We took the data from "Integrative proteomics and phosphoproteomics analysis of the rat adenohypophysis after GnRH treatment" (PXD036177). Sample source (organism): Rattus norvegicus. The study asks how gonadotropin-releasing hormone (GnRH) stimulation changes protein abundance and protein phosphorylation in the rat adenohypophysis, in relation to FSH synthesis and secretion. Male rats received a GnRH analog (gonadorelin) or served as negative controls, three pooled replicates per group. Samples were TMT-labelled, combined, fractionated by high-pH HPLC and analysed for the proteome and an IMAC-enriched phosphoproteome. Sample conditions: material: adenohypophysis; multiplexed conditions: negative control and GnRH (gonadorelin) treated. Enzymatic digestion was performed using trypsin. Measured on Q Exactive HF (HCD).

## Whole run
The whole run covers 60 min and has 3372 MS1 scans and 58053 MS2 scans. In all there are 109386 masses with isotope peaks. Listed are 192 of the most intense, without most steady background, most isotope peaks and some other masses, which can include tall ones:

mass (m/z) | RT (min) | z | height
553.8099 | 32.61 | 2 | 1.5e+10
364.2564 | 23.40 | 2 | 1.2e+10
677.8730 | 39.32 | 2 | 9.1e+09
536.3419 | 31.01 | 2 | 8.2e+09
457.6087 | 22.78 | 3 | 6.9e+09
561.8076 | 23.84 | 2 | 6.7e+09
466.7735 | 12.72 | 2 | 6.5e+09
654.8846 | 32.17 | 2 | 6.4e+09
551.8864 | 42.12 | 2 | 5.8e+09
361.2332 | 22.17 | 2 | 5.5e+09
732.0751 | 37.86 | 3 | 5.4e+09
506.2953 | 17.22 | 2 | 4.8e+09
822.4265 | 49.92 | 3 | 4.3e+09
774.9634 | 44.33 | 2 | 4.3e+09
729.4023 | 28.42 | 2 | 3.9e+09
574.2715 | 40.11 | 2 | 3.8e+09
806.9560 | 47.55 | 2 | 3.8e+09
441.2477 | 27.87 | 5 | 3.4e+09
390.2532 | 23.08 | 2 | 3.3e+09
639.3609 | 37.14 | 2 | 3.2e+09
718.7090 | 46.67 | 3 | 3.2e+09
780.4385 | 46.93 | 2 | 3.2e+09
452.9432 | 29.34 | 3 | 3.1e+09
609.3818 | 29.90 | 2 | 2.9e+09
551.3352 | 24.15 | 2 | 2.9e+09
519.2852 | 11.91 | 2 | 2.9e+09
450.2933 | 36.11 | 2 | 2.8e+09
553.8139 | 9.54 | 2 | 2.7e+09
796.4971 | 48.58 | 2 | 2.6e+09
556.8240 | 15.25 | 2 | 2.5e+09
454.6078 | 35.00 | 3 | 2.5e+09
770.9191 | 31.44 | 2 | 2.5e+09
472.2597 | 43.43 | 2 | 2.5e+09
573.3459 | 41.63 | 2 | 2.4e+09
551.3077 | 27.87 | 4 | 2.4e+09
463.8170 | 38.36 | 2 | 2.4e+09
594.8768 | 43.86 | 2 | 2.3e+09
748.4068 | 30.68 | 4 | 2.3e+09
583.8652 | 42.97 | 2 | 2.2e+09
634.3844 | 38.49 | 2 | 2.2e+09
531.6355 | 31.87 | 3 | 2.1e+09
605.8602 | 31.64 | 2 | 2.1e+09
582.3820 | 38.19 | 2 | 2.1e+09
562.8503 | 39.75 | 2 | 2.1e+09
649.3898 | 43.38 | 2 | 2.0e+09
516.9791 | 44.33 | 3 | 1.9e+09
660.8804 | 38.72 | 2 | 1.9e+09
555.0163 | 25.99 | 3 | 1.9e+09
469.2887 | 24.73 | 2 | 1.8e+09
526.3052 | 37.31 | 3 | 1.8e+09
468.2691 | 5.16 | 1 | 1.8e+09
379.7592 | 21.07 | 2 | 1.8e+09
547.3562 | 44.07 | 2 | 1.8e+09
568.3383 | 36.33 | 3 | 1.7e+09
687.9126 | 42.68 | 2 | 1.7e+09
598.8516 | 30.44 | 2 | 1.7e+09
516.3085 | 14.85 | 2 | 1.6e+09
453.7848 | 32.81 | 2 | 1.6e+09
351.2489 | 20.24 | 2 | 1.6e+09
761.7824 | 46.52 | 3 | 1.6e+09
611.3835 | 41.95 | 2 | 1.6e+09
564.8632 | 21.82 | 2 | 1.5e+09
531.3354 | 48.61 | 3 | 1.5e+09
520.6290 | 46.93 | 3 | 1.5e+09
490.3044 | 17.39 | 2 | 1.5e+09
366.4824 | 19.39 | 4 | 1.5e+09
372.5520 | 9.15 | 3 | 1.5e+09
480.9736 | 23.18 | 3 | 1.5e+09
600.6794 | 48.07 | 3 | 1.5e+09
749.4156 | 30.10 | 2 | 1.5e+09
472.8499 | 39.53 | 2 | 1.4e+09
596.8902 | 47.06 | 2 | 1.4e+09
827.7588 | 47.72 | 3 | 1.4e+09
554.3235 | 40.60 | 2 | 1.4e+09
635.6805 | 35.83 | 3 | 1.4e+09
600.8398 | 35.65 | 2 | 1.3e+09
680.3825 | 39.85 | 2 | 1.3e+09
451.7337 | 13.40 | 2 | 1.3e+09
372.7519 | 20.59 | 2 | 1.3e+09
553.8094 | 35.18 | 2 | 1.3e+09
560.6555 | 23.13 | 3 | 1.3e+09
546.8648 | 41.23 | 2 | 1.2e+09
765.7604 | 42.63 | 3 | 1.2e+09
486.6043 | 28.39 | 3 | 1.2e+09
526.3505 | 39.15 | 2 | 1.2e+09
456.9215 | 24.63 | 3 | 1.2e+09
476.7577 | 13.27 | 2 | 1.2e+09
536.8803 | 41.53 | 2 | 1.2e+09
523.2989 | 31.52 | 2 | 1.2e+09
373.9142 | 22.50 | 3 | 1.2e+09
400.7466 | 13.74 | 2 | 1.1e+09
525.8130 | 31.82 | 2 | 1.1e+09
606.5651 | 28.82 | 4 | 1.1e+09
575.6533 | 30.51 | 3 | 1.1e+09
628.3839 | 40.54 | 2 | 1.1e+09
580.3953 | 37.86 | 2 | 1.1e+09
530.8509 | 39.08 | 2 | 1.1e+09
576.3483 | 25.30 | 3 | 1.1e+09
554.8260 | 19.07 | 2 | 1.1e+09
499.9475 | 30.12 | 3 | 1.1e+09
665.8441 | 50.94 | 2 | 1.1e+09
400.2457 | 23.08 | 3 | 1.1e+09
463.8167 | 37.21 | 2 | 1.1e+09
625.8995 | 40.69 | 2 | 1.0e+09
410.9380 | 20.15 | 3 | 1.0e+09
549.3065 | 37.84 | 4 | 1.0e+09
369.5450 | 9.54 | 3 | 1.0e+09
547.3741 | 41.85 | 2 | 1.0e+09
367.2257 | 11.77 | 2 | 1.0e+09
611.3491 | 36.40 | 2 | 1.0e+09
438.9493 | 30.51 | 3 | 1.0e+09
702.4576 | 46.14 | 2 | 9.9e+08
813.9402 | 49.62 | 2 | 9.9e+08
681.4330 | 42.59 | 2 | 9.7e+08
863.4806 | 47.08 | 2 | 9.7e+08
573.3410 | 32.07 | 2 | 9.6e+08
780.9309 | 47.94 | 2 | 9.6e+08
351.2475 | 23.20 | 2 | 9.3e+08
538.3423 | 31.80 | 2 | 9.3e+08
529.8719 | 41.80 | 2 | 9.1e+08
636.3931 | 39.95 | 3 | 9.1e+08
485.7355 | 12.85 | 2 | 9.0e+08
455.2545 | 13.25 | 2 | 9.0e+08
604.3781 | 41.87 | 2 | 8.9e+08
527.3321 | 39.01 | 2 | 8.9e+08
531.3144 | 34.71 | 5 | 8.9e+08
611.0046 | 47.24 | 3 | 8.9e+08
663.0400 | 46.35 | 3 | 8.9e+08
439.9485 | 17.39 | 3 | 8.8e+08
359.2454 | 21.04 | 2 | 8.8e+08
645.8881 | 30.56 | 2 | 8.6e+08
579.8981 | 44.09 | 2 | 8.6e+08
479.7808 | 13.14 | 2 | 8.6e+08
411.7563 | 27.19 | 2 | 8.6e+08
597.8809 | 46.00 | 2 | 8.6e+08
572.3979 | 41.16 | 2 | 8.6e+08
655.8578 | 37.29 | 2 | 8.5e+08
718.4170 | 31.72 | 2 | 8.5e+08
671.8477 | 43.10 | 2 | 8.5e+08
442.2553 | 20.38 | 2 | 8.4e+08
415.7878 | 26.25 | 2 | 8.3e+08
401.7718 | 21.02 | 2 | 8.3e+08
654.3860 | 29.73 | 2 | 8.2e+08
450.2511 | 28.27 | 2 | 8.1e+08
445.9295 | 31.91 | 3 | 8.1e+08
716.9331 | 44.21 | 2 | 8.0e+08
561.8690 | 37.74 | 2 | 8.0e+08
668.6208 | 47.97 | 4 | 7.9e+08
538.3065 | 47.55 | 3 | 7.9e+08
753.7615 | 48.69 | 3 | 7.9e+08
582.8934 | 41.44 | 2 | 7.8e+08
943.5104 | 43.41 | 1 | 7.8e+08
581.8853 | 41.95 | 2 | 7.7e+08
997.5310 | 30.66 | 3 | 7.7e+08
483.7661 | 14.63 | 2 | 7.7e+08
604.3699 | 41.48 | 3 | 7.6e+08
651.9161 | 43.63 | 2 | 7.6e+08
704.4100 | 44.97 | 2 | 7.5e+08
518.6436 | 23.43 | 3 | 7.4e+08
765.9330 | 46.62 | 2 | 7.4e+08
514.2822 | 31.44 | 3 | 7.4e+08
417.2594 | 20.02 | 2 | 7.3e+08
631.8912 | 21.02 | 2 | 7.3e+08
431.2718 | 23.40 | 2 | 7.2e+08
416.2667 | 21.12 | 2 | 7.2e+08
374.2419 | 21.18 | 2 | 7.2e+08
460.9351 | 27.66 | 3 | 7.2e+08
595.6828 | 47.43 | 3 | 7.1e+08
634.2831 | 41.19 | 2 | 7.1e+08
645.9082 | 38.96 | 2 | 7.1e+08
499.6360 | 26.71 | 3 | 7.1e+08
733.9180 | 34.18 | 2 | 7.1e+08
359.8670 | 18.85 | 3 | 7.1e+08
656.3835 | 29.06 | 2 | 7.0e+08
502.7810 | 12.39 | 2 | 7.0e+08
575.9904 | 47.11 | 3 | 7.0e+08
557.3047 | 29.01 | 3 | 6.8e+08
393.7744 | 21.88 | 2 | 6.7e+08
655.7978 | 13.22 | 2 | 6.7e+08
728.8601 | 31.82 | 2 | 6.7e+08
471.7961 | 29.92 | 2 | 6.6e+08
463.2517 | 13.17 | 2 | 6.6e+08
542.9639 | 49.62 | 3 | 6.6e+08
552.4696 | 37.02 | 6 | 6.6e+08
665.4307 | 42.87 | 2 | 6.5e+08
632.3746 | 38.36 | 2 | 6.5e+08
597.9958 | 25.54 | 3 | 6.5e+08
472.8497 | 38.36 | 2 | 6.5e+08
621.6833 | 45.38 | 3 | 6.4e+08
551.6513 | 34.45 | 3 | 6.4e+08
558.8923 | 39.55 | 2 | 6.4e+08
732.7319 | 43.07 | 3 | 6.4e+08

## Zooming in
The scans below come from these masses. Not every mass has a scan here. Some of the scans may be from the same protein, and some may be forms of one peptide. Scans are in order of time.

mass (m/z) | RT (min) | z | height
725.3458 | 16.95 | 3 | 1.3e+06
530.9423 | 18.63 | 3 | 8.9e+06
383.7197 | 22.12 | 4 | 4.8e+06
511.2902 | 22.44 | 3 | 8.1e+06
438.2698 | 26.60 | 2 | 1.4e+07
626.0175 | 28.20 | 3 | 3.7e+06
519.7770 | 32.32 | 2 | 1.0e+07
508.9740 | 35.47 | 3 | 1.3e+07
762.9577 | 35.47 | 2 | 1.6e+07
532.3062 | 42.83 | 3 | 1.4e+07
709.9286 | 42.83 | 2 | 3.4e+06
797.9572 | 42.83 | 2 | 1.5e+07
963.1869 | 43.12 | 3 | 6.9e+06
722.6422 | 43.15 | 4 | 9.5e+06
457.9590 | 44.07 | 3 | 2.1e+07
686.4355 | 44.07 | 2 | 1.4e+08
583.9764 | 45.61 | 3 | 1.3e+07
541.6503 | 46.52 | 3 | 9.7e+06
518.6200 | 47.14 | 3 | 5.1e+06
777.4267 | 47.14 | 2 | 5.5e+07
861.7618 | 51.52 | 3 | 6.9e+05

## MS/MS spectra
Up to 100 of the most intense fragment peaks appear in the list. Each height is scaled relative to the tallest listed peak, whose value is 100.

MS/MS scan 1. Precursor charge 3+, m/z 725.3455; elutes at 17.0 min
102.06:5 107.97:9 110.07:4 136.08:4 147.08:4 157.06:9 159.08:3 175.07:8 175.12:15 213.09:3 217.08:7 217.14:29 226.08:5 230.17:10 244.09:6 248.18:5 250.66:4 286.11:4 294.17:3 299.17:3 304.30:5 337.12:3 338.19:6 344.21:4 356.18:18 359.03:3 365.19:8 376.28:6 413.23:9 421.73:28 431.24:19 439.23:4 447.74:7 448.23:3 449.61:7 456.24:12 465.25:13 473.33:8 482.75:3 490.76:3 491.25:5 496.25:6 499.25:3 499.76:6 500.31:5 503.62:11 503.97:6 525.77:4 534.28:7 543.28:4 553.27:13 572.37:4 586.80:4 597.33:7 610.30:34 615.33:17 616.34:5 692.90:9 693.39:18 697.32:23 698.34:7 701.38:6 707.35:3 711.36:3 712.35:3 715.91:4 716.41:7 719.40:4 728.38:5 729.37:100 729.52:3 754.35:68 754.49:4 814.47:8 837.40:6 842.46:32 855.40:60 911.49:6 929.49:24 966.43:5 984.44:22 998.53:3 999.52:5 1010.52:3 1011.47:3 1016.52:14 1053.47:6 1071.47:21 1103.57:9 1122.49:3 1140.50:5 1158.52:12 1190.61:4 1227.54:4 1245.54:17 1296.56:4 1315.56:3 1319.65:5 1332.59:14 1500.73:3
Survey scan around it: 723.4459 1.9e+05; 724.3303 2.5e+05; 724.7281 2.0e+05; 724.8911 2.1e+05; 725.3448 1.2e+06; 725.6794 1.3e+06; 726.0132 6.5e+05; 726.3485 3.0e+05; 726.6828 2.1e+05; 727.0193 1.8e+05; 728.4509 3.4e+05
Candidate: (tmt)-NSPSNLSSSSETGSGGGTYR
Probability correct: 0.99
From: Signal-induced proliferation-associated 1-like protein 1 (Sipa1l1, O35412)
Ion assignments: 175.12 -> y(1), 338.19 -> y(2), 439.23 -> y(3), 496.25 -> y(4), 553.27 -> y(5), 610.30 -> y(6), 697.32 -> y(7), 754.35 -> y(8), 855.40 -> y(9), 984.44 -> y(10), 1071.47 -> y(11), 1158.52 -> y(12), 1245.54 -> y(13), 1332.59 -> y(14), 344.21 -> b(1), 431.24 -> b(2), 615.33 -> b(4), 729.37 -> b(5), 842.46 -> b(6), 929.49 -> b(7), 1016.52 -> b(8), 1103.57 -> b(9), 1319.65 -> b(11), 837.40 -> y(9)-H2O, 966.43 -> y(10)-H2O, 1053.47 -> y(11)-H2O, 1140.50 -> y(12)-H2O, 1227.54 -> y(13)-H2O, 1315.56 -> y(14)-NH3, 711.36 -> b(5)-H2O, 712.35 -> b(5)-NH3, 911.49 -> b(7)-H2O, 998.53 -> b(8)-H2O, 500.31 -> a(3), 701.38 -> a(5), 147.08 -> int(SS-CO), 157.06 -> int(SS-H2O), 159.08 -> int(TG), 175.07 -> int(SS), 217.08 -> int(SE), 102.06 -> imm E, 136.08 -> imm Y, 230.17 -> intact tag

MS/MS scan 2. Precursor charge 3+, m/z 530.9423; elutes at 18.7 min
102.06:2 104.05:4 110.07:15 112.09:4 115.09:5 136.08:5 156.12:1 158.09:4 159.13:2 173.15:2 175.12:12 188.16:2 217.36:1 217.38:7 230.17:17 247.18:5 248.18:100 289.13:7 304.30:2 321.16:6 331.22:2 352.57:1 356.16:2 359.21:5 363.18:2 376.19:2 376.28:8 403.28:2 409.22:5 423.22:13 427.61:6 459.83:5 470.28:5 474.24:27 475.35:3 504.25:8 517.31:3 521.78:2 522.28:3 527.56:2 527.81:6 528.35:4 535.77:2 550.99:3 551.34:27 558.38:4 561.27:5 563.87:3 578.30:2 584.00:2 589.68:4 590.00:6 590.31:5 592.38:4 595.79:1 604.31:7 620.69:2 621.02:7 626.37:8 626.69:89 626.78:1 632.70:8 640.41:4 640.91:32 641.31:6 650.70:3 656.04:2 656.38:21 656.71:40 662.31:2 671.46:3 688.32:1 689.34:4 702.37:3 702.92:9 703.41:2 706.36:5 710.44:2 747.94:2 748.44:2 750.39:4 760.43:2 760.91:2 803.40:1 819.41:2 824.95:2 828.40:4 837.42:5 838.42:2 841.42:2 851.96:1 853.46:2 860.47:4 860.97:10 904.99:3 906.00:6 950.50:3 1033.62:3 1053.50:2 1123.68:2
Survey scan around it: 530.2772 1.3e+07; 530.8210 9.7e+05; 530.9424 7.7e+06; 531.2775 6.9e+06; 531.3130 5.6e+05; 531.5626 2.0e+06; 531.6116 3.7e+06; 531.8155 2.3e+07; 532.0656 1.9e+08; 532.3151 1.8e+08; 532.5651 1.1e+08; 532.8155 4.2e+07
Candidate: (tmt)-EYVESLHQNSR
Probability correct: 0.90
From: Small G protein signaling modulator 2 (Sgsm2, A0A0U1RS33)
Ion assignments: 175.12 -> y(1), 376.19 -> y(3), 504.25 -> y(4), 641.31 -> y(5), 321.16 -> y(5)++, 841.42 -> y(7), 359.21 -> b(1), 522.28 -> b(2), 750.39 -> b(4), 837.42 -> b(5), 950.50 -> b(6), 158.09 -> y(1)-NH3, 819.41 -> b(5)-H2O, 331.22 -> a(1), 102.06 -> imm E, 110.07 -> imm H, 112.09 -> imm R-NH3, 136.08 -> imm Y, 230.17 -> intact tag

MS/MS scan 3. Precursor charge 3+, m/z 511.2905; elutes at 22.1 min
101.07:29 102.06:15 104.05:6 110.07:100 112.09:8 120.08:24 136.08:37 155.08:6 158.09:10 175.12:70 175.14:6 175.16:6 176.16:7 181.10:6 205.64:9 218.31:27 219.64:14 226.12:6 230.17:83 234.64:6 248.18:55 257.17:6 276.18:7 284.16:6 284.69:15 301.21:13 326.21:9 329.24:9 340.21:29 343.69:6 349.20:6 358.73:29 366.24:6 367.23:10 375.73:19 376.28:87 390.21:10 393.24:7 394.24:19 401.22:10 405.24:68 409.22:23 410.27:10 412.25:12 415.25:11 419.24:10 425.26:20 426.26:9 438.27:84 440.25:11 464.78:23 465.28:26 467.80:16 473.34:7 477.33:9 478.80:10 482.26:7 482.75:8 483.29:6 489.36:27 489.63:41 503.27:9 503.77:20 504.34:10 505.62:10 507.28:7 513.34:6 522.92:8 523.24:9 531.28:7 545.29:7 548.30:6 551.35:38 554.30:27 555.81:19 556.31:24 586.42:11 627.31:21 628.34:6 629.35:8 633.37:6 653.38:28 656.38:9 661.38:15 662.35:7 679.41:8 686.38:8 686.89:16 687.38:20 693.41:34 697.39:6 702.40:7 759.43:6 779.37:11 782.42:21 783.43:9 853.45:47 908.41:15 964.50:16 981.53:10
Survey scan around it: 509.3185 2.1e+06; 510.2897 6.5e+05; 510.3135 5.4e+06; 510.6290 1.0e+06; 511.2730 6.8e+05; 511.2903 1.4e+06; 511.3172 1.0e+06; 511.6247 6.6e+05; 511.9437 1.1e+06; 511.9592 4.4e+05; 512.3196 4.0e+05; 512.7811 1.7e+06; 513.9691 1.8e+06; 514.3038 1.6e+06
Candidate: (tmt)-AHLQAEVEHLR
Probability correct: 0.99
From: Signal-induced proliferation-associated 1-like protein 1 (Sipa1l1, O35412)
Ion assignments: 175.12 -> y(1), 425.26 -> y(3), 554.30 -> y(4), 653.38 -> y(5), 782.42 -> y(6), 853.45 -> y(7), 301.21 -> b(1), 438.27 -> b(2), 219.64 -> b(2)++, 551.35 -> b(3), 276.18 -> b(3)++, 679.41 -> b(4), 340.21 -> b(4)++, 375.73 -> b(5)++, 440.25 -> b(6)++, 158.09 -> y(1)-NH3, 964.50 -> y(8)-NH3, 482.26 -> y(8)-H2O++, 482.75 -> y(8)-NH3++, 545.29 -> b(8)-H2O++, 410.27 -> a(2), 505.62 -> p-NH3+++, 101.07 -> imm Q, 102.06 -> imm E, 110.07 -> imm H, 112.09 -> imm R-NH3, 230.17 -> intact tag

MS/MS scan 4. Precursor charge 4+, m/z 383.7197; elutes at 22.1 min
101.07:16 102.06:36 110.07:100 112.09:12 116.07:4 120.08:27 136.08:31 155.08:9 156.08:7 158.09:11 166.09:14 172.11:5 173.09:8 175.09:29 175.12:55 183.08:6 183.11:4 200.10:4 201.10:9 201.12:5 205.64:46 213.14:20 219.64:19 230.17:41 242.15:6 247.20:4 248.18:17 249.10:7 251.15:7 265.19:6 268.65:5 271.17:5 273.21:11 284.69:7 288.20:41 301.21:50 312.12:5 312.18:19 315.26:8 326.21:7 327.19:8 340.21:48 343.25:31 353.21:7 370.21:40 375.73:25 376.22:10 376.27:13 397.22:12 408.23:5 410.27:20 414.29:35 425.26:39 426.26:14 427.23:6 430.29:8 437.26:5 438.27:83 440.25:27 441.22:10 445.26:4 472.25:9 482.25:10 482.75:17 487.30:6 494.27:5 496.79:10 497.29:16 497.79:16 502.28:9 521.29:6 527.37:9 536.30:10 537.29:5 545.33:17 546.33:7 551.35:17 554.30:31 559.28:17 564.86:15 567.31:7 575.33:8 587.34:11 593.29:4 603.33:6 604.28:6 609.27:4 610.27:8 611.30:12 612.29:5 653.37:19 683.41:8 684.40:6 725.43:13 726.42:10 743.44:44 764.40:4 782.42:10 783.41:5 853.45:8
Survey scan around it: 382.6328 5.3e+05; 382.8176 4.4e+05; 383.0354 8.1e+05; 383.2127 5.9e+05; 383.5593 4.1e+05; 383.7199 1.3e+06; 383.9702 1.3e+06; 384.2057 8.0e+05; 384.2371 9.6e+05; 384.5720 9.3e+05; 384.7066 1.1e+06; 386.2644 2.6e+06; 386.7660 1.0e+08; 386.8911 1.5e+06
The same neutral mass as scan 3, at another charge and at about the same time. The peaks in common include that scan's b(5)++, b(6)++, y(1), y(3), y(4), y(5), y(6) and y(7).
Candidate: (tmt)-AHLQAEVEHLR
Probability correct: 0.99
From: Signal-induced proliferation-associated 1-like protein 1 (Sipa1l1, O35412)
Ion assignments: 175.12 -> y(1), 288.20 -> y(2), 425.26 -> y(3), 213.14 -> y(3)++, 554.30 -> y(4), 653.37 -> y(5), 327.19 -> y(5)++, 782.42 -> y(6), 853.45 -> y(7), 427.23 -> y(7)++, 301.21 -> b(1), 438.27 -> b(2), 219.64 -> b(2)++, 551.35 -> b(3), 340.21 -> b(4)++, 375.73 -> b(5)++, 440.25 -> b(6)++, 158.09 -> y(1)-NH3, 271.17 -> y(2)-NH3, 408.23 -> y(3)-NH3, 536.30 -> y(4)-H2O, 268.65 -> y(4)-H2O++, 764.40 -> y(6)-H2O, 482.25 -> y(8)-H2O++, 482.75 -> y(8)-NH3++, 273.21 -> a(1), 410.27 -> a(2), 172.11 -> int(QA-CO), 200.10 -> int(QA), 251.15 -> int(HL), 101.07 -> imm Q, 102.06 -> imm E, 110.07 -> imm H, 112.09 -> imm R-NH3, 230.17 -> intact tag

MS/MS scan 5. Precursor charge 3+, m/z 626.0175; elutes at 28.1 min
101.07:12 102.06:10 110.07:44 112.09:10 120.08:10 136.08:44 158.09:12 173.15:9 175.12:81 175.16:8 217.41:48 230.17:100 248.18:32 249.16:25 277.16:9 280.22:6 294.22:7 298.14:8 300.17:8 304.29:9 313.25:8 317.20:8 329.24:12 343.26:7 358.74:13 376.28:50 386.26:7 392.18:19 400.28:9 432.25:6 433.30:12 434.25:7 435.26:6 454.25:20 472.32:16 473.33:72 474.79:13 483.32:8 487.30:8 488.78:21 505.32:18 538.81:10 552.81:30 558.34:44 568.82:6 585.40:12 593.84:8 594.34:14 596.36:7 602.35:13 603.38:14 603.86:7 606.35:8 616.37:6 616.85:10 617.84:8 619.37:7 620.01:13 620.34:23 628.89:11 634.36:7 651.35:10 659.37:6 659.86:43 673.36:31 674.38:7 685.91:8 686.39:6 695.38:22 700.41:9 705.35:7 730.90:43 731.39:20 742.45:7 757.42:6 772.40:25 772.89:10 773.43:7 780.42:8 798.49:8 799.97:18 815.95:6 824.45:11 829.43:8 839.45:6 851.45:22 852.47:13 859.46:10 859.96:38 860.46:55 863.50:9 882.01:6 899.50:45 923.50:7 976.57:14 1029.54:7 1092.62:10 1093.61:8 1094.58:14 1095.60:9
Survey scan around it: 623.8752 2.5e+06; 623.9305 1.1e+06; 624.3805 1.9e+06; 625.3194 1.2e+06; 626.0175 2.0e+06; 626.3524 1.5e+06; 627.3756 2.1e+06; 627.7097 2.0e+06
Candidate: (tmt)-K(tmt)EMEQVDAAVAAR
Probability correct: 0.99
From: Small G protein signaling modulator 2 (Sgsm2, A0A0U1RS33)
Ion assignments: 175.12 -> y(1), 317.20 -> y(3), 487.30 -> y(5), 558.34 -> y(6), 673.36 -> y(7), 1029.54 -> y(10), 294.22 -> b(1)++, 358.74 -> b(2)++, 976.57 -> b(4), 488.78 -> b(4)++, 552.81 -> b(5)++, 602.35 -> b(6)++, 659.86 -> b(7)++, 695.38 -> b(8)++, 730.90 -> b(9)++, 780.42 -> b(10)++, 815.95 -> b(11)++, 851.45 -> b(12)++, 158.09 -> y(1)-NH3, 300.17 -> y(3)-NH3, 593.84 -> b(6)-NH3++, 651.35 -> b(7)-NH3++, 620.01 -> p-H2O+++, 620.34 -> p-NH3+++, 101.07 -> imm Q, 102.06 -> imm E, 112.09 -> imm R-NH3, 230.17 -> intact tag

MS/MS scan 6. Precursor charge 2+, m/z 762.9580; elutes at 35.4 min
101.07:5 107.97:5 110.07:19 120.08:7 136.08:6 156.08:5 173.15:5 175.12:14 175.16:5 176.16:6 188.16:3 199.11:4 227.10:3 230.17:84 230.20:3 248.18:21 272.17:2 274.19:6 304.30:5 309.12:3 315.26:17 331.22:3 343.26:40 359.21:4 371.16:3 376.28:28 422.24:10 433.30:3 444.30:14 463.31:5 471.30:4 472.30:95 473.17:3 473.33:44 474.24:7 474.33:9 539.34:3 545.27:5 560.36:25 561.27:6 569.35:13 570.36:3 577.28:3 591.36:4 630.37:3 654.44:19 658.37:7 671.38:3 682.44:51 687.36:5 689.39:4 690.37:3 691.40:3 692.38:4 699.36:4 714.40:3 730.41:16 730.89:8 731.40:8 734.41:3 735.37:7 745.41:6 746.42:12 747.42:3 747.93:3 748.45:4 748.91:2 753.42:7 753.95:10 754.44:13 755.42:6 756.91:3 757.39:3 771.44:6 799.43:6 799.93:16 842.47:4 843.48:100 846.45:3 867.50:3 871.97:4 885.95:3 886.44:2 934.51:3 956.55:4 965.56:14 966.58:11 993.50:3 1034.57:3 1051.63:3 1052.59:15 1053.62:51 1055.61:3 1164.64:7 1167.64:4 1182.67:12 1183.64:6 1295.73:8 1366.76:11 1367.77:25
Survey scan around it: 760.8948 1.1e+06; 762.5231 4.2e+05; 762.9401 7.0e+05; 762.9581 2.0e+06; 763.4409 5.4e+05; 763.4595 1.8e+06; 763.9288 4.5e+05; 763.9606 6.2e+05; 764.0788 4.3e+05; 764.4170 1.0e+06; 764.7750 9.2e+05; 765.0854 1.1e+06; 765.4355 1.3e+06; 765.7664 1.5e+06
Candidate: (tmt)-IEPIPGESPK(tmt)
Probability correct: 0.99
From: Eukaryotic translation initiation factor 5B (Eif5b, B2GUV7)
Ion assignments: 376.28 -> y(1), 473.33 -> y(2), 560.36 -> y(3), 746.42 -> y(5), 843.48 -> y(6), 422.24 -> y(6)++, 1053.62 -> y(8), 1182.67 -> y(9), 343.26 -> b(1), 472.30 -> b(2), 569.35 -> b(3), 682.44 -> b(4), 965.56 -> b(7), 1052.59 -> b(8), 1164.64 -> y(9)-H2O, 1034.57 -> b(8)-H2O, 315.26 -> a(1), 444.30 -> a(2), 654.44 -> a(4), 753.95 -> p-H2O++, 754.44 -> p-NH3++, 199.11 -> int(EP-CO), 227.10 -> int(EP), 371.16 -> int(PGES), 230.17 -> intact tag

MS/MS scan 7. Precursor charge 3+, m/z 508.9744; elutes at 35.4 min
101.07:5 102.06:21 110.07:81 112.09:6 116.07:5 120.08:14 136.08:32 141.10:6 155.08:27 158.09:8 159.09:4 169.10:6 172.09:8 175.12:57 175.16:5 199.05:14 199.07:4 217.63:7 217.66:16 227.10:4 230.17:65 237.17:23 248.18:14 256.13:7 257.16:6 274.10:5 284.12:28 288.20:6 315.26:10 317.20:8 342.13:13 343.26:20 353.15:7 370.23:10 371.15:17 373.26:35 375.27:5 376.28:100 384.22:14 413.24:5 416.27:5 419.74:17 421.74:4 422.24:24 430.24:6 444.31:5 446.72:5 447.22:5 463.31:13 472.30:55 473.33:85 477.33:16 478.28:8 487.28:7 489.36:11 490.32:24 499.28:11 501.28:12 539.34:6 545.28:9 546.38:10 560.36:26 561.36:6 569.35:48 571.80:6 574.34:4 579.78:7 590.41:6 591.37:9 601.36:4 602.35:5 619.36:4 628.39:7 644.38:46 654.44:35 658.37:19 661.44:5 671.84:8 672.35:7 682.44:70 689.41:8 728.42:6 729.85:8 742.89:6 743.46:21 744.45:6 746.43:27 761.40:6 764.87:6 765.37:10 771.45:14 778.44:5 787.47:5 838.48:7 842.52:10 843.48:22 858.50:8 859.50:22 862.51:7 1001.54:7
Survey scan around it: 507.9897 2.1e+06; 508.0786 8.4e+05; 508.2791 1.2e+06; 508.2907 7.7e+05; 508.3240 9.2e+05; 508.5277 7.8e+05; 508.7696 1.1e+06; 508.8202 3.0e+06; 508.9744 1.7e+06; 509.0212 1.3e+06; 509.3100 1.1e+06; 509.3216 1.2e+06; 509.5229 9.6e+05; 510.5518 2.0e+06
The same neutral mass as scan 6, in a different charge state and at about the same time. Recurring here: scan 6's b(3), b(4), y(1), y(2), y(3), y(5), y(6) and y(6)++.
Candidate: (tmt)-IEPIPGESPK(tmt)
Probability correct: 0.99
From: Eukaryotic translation initiation factor 5B (Eif5b, B2GUV7)
Ion assignments: 376.28 -> y(1), 473.33 -> y(2), 237.17 -> y(2)++, 560.36 -> y(3), 689.41 -> y(4), 746.43 -> y(5), 843.48 -> y(6), 422.24 -> y(6)++, 343.26 -> b(1), 472.30 -> b(2), 569.35 -> b(3), 682.44 -> b(4), 728.42 -> y(5)-H2O, 413.24 -> y(6)-H2O++, 315.26 -> a(1), 444.31 -> a(2), 654.44 -> a(4), 274.10 -> int(GES), 284.12 -> int(PGE), 371.15 -> int(PGES), 102.06 -> imm E, 230.17 -> intact tag

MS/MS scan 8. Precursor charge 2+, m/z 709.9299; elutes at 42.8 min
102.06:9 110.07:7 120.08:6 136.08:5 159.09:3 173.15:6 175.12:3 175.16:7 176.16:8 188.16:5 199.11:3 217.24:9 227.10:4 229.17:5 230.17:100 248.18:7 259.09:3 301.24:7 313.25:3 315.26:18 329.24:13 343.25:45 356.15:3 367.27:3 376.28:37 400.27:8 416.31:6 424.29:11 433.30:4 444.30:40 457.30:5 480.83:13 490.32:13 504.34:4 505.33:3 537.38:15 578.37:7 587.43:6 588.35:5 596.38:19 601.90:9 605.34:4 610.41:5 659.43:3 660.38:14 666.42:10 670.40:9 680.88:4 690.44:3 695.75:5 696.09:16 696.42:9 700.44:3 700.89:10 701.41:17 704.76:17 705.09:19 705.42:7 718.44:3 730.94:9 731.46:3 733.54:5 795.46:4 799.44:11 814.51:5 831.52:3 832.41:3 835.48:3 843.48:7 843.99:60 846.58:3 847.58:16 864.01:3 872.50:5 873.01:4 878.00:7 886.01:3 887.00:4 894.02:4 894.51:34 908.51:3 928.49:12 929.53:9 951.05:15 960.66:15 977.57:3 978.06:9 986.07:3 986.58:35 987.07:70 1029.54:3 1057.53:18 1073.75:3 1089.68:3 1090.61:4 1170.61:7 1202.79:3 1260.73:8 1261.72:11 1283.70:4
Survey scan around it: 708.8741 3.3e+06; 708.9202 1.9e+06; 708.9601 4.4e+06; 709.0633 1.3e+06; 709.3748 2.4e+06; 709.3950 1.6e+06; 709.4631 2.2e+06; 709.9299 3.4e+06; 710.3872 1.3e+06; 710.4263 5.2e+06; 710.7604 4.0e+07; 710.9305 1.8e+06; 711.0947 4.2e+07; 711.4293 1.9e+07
Candidate: (tmt)-VQMLIDNK(tmt)
Probability correct: 0.90
From: Small G protein signaling modulator 2 (Sgsm2, A0A0U1RS33)
Ion assignments: 376.28 -> y(1), 490.32 -> y(2), 605.34 -> y(3), 718.44 -> y(4), 831.52 -> y(5), 1090.61 -> y(7), 329.24 -> b(1), 457.30 -> b(2), 588.35 -> b(3), 701.41 -> b(4), 814.51 -> b(5), 929.53 -> b(6), 301.24 -> a(1), 230.17 -> intact tag
Probably mixed in: (tmt)-LTPEEEEILNK(tmt)K(tmt) [z=3] - 444.30 -> b(2), 670.40 -> b(4), 799.44 -> b(5), 847.58 -> y(3), 928.49 -> b(6), 960.66 -> y(4), 1057.53 -> b(7), 1073.75 -> y(5), 1170.61 -> b(8), 1202.79 -> y(6), 1283.70 -> b(9)

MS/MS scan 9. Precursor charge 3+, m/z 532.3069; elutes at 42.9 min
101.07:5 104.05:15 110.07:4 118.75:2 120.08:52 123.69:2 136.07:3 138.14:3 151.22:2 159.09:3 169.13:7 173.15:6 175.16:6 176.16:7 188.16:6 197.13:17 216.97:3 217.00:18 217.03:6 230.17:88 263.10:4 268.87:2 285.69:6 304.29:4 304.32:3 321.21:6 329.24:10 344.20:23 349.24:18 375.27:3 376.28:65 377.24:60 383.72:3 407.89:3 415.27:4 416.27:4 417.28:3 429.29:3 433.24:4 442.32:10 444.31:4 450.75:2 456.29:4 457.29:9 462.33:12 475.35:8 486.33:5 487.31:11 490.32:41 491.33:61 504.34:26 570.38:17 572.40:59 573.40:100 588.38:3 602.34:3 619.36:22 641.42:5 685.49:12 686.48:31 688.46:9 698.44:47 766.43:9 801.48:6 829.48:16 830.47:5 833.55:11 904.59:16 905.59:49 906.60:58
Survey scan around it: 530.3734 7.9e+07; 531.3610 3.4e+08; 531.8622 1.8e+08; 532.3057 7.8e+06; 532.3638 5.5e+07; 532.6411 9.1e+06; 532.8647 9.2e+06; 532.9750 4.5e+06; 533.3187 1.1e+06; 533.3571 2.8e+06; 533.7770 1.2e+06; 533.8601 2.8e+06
Candidate: (tmt)-VIQAGMFDQK(tmt)
Probability correct: 0.99
From: SWI/SNF-related matrix-associated actin-dependent regulator of chromatin subfamily A member 4 (Smarca4, Q8K1P7)
Ion assignments: 376.28 -> y(1), 504.34 -> y(2), 619.36 -> y(3), 766.43 -> y(4), 383.72 -> y(4)++, 329.24 -> b(1), 442.32 -> b(2), 570.38 -> b(3), 641.42 -> b(4), 698.44 -> b(5), 829.48 -> b(6), 486.33 -> y(2)-H2O, 487.31 -> y(2)-NH3, 602.34 -> y(3)-NH3, 801.48 -> a(6), 101.07 -> imm Q, 104.05 -> imm M, 120.08 -> imm F, 230.17 -> intact tag

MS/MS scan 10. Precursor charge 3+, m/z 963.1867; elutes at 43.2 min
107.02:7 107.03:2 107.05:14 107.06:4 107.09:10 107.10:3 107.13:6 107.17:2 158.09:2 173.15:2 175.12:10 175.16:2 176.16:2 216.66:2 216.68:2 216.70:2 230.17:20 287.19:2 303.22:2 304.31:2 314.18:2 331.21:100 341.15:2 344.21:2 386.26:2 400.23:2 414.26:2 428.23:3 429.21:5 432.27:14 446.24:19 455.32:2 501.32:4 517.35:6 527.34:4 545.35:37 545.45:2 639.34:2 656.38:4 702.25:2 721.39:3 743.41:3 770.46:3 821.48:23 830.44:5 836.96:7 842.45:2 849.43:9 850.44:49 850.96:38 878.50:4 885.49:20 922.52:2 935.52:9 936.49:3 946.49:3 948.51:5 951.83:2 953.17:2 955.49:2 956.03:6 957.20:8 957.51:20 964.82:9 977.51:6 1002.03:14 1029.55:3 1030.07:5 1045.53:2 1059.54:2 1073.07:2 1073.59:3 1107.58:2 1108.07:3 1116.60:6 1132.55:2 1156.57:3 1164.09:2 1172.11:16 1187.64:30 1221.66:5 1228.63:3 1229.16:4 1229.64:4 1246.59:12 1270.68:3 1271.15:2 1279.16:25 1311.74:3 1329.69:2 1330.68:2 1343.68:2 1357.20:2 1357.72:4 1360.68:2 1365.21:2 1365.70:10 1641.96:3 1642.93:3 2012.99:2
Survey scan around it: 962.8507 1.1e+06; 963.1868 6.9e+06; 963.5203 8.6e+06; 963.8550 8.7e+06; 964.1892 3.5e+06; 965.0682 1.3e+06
Candidate: (tmt)-TTLPQDC(cam)SNPK(tmt)PIFSSPIN(deam)GVR
Probability correct: 0.99
From: Beta-galactosidase (Glb1, A6I3N5)
Ion assignments: 175.12 -> y(1), 331.21 -> y(3), 446.24 -> y(4), 656.38 -> y(6), 743.41 -> y(7), 830.44 -> y(8), 977.51 -> y(9), 1187.64 -> y(11), 1641.96 -> y(13), 821.48 -> y(13)++, 878.50 -> y(14)++, 1002.03 -> y(16)++, 1059.54 -> y(17)++, 1172.11 -> y(19)++, 1228.63 -> y(20)++, 432.27 -> b(2), 545.35 -> b(3), 770.46 -> b(5), 885.49 -> b(6), 1132.55 -> b(8), 1246.59 -> b(9), 850.96 -> b(11)++, 956.03 -> b(13)++, 1029.55 -> b(14)++, 1073.07 -> b(15)++, 1116.60 -> b(16)++, 1221.66 -> b(18)++, 1279.16 -> b(19)++, 158.09 -> y(1)-NH3, 314.18 -> y(3)-NH3, 428.23 -> y(4)-H2O, 429.21 -> y(4)-NH3, 639.34 -> y(6)-NH3, 414.26 -> b(2)-H2O, 527.34 -> b(3)-H2O, 842.45 -> b(11)-NH3++, 1107.58 -> b(16)-H2O++, 1108.07 -> b(16)-NH3++, 303.22 -> a(1), 517.35 -> a(3), 957.51 -> p-NH3+++, 341.15 -> int(PQD), 455.32 -> int(PK(tmt)), 702.25 -> int(PQDC(cam)SN), 230.17 -> intact tag

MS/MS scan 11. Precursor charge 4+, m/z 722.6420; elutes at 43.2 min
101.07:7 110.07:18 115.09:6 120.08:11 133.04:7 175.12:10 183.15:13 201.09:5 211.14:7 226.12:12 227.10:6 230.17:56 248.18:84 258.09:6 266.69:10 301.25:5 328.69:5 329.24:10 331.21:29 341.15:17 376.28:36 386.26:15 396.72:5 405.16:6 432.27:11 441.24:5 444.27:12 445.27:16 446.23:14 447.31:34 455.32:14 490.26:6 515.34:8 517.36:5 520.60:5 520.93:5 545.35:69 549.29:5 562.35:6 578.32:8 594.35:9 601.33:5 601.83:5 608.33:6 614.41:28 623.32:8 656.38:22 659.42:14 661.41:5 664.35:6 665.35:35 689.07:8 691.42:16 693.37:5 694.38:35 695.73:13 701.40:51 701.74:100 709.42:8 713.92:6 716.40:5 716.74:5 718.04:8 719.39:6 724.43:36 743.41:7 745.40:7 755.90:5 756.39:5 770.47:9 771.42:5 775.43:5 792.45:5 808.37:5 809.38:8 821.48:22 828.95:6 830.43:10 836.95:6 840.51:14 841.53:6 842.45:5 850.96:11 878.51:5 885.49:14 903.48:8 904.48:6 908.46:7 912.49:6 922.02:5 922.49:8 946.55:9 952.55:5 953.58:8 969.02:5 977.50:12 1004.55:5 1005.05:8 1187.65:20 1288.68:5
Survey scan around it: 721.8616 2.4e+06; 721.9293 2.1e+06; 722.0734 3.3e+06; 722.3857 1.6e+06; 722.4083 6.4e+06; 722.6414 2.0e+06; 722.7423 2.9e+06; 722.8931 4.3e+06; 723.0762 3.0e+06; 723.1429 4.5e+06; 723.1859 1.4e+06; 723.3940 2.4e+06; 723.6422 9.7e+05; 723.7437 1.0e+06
The same neutral mass as scan 10, in a different charge state and at about the same time. The peaks in common include scan 10's y(4), y(6), y(7), y(8), y(9), y(11), y(13)++ and y(14)++.
Candidate: (tmt)-TTLPQDC(cam)SNPK(tmt)PIFSSPIN(deam)GVR
Probability correct: 0.99
From: Beta-galactosidase (Glb1, A6I3N5)
Ion assignments: 175.12 -> y(1), 331.21 -> y(3), 446.23 -> y(4), 656.38 -> y(6), 328.69 -> y(6)++, 743.41 -> y(7), 830.43 -> y(8), 977.50 -> y(9), 1187.65 -> y(11), 821.48 -> y(13)++, 878.51 -> y(14)++, 922.02 -> y(15)++, 432.27 -> b(2), 545.35 -> b(3), 770.47 -> b(5), 885.49 -> b(6), 850.96 -> b(11)++, 842.45 -> b(11)-NH3++, 517.36 -> a(3), 341.15 -> int(PQD), 101.07 -> imm Q, 120.08 -> imm F, 133.04 -> imm C(cam), 230.17 -> intact tag

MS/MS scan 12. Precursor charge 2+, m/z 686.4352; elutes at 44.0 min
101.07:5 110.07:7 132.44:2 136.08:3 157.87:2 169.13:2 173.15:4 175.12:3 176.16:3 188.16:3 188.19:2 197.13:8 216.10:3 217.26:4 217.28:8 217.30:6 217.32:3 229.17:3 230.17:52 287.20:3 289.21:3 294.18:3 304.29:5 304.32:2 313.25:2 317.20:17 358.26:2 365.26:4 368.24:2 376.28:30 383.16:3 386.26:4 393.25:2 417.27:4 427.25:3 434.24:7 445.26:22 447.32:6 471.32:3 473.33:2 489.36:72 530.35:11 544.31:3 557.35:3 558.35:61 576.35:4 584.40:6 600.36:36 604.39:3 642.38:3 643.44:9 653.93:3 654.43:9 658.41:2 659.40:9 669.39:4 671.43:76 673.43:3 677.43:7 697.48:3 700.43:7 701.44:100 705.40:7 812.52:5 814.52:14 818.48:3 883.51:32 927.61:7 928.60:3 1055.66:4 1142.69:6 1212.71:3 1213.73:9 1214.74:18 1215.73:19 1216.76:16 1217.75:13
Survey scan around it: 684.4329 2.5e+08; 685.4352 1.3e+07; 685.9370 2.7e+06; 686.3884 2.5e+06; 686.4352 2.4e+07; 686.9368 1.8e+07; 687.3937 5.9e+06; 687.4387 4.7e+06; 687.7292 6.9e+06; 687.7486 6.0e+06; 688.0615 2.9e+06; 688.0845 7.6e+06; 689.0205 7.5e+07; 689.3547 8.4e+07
Candidate: (tmt)-SQLIPDLK(tmt)
Probability correct: 0.99
From: 4a-hydroxytetrahydrobiopterin dehydratase (rCG_24178, A6KAP8)
Ion assignments: 376.28 -> y(1), 489.36 -> y(2), 604.39 -> y(3), 701.44 -> y(4), 814.52 -> y(5), 927.61 -> y(6), 317.20 -> b(1), 445.26 -> b(2), 558.35 -> b(3), 671.43 -> b(4), 883.51 -> b(6), 358.26 -> y(1)-H2O, 427.25 -> b(2)-H2O, 289.21 -> a(1), 417.27 -> a(2), 530.35 -> a(3), 677.43 -> p-H2O++, 101.07 -> imm Q, 230.17 -> intact tag
Probably mixed in: (tmt)-QLLLDSQSQLEEAK(tmt) [z=3] - 447.32 -> y(2), 471.32 -> b(2), 576.35 -> y(3), 584.40 -> b(3), 697.48 -> b(4), 705.40 -> y(4), 818.48 -> y(5)

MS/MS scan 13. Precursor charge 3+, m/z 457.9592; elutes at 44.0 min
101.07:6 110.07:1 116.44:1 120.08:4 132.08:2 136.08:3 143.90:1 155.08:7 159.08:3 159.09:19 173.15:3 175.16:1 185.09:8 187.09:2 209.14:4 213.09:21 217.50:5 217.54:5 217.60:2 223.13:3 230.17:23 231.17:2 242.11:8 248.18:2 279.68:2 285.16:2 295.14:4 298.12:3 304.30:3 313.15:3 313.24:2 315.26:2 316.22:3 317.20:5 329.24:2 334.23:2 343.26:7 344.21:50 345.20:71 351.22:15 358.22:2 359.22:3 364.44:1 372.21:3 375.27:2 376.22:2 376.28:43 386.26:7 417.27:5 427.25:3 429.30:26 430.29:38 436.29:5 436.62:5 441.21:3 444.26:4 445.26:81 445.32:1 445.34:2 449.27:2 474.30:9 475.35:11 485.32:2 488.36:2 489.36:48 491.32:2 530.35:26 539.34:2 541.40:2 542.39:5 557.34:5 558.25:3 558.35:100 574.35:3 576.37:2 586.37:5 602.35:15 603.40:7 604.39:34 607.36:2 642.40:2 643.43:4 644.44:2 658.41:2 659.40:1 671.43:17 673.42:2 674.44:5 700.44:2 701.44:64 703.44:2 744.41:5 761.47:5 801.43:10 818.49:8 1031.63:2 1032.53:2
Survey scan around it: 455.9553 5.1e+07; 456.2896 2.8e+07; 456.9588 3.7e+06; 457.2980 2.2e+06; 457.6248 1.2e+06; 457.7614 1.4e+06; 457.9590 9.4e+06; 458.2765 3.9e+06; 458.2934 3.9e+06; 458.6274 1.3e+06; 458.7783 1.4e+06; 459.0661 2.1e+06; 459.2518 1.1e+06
Same neutral mass as scan 12, in a different charge state and at about the same time. Shared peaks include scan 12's b(1), b(2), b(3), b(4), y(1), y(2), y(3) and y(4).
Candidate: (tmt)-SQLIPDLK(tmt)
Probability correct: 0.99
From: 4a-hydroxytetrahydrobiopterin dehydratase (rCG_24178, A6KAP8)
Ion assignments: 376.28 -> y(1), 489.36 -> y(2), 604.39 -> y(3), 701.44 -> y(4), 351.22 -> y(4)++, 317.20 -> b(1), 445.26 -> b(2), 558.35 -> b(3), 671.43 -> b(4), 586.37 -> y(3)-H2O, 427.25 -> b(2)-H2O, 417.27 -> a(2), 530.35 -> a(3), 185.09 -> int(PD-CO), 213.09 -> int(PD), 101.07 -> imm Q, 230.17 -> intact tag

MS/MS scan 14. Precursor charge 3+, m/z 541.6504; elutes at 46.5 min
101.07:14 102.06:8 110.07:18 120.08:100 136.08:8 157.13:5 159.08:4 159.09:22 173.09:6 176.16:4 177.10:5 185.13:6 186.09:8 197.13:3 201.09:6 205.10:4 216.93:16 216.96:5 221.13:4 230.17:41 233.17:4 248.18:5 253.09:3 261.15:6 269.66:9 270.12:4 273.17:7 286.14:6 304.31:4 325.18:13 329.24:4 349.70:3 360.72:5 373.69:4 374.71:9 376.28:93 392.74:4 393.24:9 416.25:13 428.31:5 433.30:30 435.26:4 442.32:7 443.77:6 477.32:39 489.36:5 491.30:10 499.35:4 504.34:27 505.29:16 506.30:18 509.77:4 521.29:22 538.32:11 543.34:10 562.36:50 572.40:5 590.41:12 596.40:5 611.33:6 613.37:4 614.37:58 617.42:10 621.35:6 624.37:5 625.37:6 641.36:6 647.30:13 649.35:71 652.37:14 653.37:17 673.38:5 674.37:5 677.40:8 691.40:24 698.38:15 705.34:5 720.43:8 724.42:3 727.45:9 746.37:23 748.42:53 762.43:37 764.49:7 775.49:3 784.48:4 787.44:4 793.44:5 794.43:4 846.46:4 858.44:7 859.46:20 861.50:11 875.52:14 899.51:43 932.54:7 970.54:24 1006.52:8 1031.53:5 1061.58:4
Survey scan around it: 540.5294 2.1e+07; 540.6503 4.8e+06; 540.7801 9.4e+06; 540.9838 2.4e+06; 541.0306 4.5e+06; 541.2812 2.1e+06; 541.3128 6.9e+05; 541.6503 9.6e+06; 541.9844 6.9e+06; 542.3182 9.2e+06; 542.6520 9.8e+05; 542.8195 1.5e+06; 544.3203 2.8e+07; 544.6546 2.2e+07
Candidate: (tmt)-YQQVLAEWK(tmt)
Probability correct: 0.99
From: Small G protein signaling modulator 2 (Sgsm2, A0A0U1RS33)
Ion assignments: 376.28 -> y(1), 562.36 -> y(2), 691.40 -> y(3), 762.43 -> y(4), 875.52 -> y(5), 393.24 -> b(1), 521.29 -> b(2), 649.35 -> b(3), 748.42 -> b(4), 861.50 -> b(5), 932.54 -> b(6), 1061.58 -> b(7), 273.17 -> y(2)-NH3++, 673.38 -> y(3)-H2O, 674.37 -> y(3)-NH3, 621.35 -> a(3), 720.43 -> a(4), 101.07 -> imm Q, 102.06 -> imm E, 136.08 -> imm Y, 159.09 -> imm W, 230.17 -> intact tag
Probably mixed in: (tmt)-WPQGFGQLTK(tmt) [z=3] - 477.32 -> y(2), 590.41 -> y(3), 641.36 -> b(3), 698.38 -> b(4), 775.49 -> y(5)

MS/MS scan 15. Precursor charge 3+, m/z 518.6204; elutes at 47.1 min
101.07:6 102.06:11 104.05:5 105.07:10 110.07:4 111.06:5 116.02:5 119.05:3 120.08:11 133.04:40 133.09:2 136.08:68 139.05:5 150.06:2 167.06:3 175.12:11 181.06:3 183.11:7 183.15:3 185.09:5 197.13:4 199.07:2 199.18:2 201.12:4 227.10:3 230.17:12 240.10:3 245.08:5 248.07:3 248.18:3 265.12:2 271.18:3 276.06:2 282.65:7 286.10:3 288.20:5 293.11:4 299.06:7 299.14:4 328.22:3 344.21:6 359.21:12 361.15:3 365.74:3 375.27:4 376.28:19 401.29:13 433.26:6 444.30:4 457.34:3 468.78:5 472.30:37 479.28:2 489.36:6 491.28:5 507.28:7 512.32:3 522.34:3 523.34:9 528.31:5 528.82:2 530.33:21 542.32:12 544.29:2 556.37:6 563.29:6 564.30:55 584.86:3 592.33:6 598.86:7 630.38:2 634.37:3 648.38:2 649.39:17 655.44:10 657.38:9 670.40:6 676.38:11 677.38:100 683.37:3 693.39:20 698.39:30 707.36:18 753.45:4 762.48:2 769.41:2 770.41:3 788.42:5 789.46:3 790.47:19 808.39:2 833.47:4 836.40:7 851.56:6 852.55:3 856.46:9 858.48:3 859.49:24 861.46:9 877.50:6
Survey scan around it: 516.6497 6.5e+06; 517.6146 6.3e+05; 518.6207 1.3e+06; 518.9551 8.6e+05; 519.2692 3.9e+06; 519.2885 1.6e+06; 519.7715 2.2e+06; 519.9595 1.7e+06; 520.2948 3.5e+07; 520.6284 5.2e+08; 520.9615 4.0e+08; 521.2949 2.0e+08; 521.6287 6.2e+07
Candidate: (tmt)-ELPEYYELIR
Probability correct: 0.99
From: SWI/SNF-related matrix-associated actin-dependent regulator of chromatin subfamily A member 4 (Smarca4, Q8K1P7)
Ion assignments: 175.12 -> y(1), 288.20 -> y(2), 401.29 -> y(3), 530.33 -> y(4), 693.39 -> y(5), 856.46 -> y(6), 359.21 -> b(1), 472.30 -> b(2), 698.39 -> b(4), 861.46 -> b(5), 271.18 -> y(2)-NH3, 512.32 -> y(4)-H2O, 444.30 -> a(2), 670.40 -> a(4), 833.47 -> a(5), 102.06 -> imm E, 136.08 -> imm Y, 230.17 -> intact tag

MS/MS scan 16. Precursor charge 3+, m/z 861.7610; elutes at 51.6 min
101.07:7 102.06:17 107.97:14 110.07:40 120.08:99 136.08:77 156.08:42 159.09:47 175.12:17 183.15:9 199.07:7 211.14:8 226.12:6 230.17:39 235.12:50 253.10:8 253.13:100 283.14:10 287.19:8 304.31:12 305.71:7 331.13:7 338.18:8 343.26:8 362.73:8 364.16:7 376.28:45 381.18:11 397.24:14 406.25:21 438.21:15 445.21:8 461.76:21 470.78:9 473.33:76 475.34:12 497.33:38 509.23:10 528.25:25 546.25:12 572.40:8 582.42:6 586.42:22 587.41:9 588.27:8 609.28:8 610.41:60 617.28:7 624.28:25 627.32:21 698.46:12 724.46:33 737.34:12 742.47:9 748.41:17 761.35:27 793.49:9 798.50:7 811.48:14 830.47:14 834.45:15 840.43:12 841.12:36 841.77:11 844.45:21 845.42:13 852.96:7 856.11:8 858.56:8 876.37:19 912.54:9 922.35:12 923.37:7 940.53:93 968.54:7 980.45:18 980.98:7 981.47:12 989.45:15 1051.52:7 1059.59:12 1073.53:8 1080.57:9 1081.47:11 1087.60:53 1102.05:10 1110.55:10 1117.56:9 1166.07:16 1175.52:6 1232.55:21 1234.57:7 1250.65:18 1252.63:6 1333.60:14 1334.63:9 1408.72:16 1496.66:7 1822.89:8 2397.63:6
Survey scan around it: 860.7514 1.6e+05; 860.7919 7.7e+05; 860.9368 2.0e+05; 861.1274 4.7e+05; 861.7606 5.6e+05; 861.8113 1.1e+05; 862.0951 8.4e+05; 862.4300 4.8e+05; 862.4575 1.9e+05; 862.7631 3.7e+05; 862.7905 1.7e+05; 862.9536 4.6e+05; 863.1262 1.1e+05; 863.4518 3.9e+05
Candidate: (tmt)-GPLINSEFYTGWLDHWGQPH
Probability correct: 0.99
From: Beta-galactosidase (Glb1, A6I3N5)
Ion assignments: 156.08 -> y(1), 253.13 -> y(2), 438.21 -> y(4), 624.28 -> y(5), 761.35 -> y(6), 381.18 -> y(6)++, 876.37 -> y(7), 989.45 -> y(8), 1175.52 -> y(9), 588.27 -> y(9)++, 1232.55 -> y(10), 1333.60 -> y(11), 1496.66 -> y(12), 287.19 -> b(1), 497.33 -> b(3), 610.41 -> b(4), 724.46 -> b(5), 811.48 -> b(6), 940.53 -> b(7), 1087.60 -> b(8), 1250.65 -> b(9), 1408.72 -> b(11), 1822.89 -> b(14), 1073.53 -> b(16)++, 1102.05 -> b(17)++, 1166.07 -> b(18)++, 235.12 -> y(2)-H2O, 364.16 -> y(3)-NH3, 793.49 -> b(6)-H2O, 582.42 -> a(4), 183.15 -> int(PL-CO), 211.14 -> int(PL), 226.12 -> int(QP), 331.13 -> int(NSE), 101.07 -> imm Q, 102.06 -> imm E, 110.07 -> imm H, 120.08 -> imm F, 136.08 -> imm Y, 159.09 -> imm W, 230.17 -> intact tag

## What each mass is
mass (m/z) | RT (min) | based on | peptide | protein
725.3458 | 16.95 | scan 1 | (tmt)-NSPSNLSSSSETGSGGGTYR | Sipa1l1
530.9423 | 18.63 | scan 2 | (tmt)-EYVESLHQNSR | Sgsm2
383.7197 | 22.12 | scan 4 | (tmt)-AHLQAEVEHLR | Sipa1l1
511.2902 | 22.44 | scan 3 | (tmt)-AHLQAEVEHLR | Sipa1l1
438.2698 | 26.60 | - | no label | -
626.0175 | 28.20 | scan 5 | (tmt)-K(tmt)EMEQVDAAVAAR | Sgsm2
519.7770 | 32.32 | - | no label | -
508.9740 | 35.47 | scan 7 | (tmt)-IEPIPGESPK(tmt) | Eif5b
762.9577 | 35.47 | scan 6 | (tmt)-IEPIPGESPK(tmt) | Eif5b
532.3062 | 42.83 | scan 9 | (tmt)-VIQAGMFDQK(tmt) | Smarca4
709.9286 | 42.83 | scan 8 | (tmt)-VQMLIDNK(tmt) | Sgsm2
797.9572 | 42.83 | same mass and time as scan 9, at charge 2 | (tmt)-VIQAGMFDQK(tmt) | Smarca4
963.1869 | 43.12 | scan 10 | (tmt)-TTLPQDC(cam)SNPK(tmt)PIFSSPIN(deam)GVR | Glb1
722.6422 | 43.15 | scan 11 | (tmt)-TTLPQDC(cam)SNPK(tmt)PIFSSPIN(deam)GVR | Glb1
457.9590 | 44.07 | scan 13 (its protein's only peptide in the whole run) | (tmt)-SQLIPDLK(tmt) | 4a-hydroxytetrahydrobiopterin dehydratase (A6KAP8) (rests on one peptide)
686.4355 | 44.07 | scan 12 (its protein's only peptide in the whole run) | (tmt)-SQLIPDLK(tmt) | 4a-hydroxytetrahydrobiopterin dehydratase (A6KAP8) (rests on one peptide)
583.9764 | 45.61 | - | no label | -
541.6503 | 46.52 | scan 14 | (tmt)-YQQVLAEWK(tmt) | Sgsm2
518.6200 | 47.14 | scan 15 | (tmt)-ELPEYYELIR | Smarca4
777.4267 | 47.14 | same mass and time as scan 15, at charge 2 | (tmt)-ELPEYYELIR | Smarca4
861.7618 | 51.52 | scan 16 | (tmt)-GPLINSEFYTGWLDHWGQPH | Glb1

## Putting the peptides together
- Scans 1, 3 and 4: 2 peptides of Signal-induced proliferation-associated 1-like protein 1 (Sipa1l1, O35412). These scans cover residues 1187-1206 and 1781-1791 of its 1822 residues.
- Scans 2, 5, 8 and 14: 4 peptides of Small G protein signaling modulator 2 (Sgsm2, A0A0U1RS33). These scans cover residues 245-255, 635-656 and 1043-1050 of its 1050 residues.
- Scans 9 and 15: 2 peptides of SWI/SNF-related matrix-associated actin-dependent regulator of chromatin subfamily A member 4 (Smarca4, Q8K1P7). These scans cover residues 1228-1237 and 1459-1468 of its 1613 residues.
- Scans 10, 11 and 16: 2 peptides of Beta-galactosidase (Glb1, A6I3N5). These scans cover residues 263-282 and 421-442 of its 647 residues.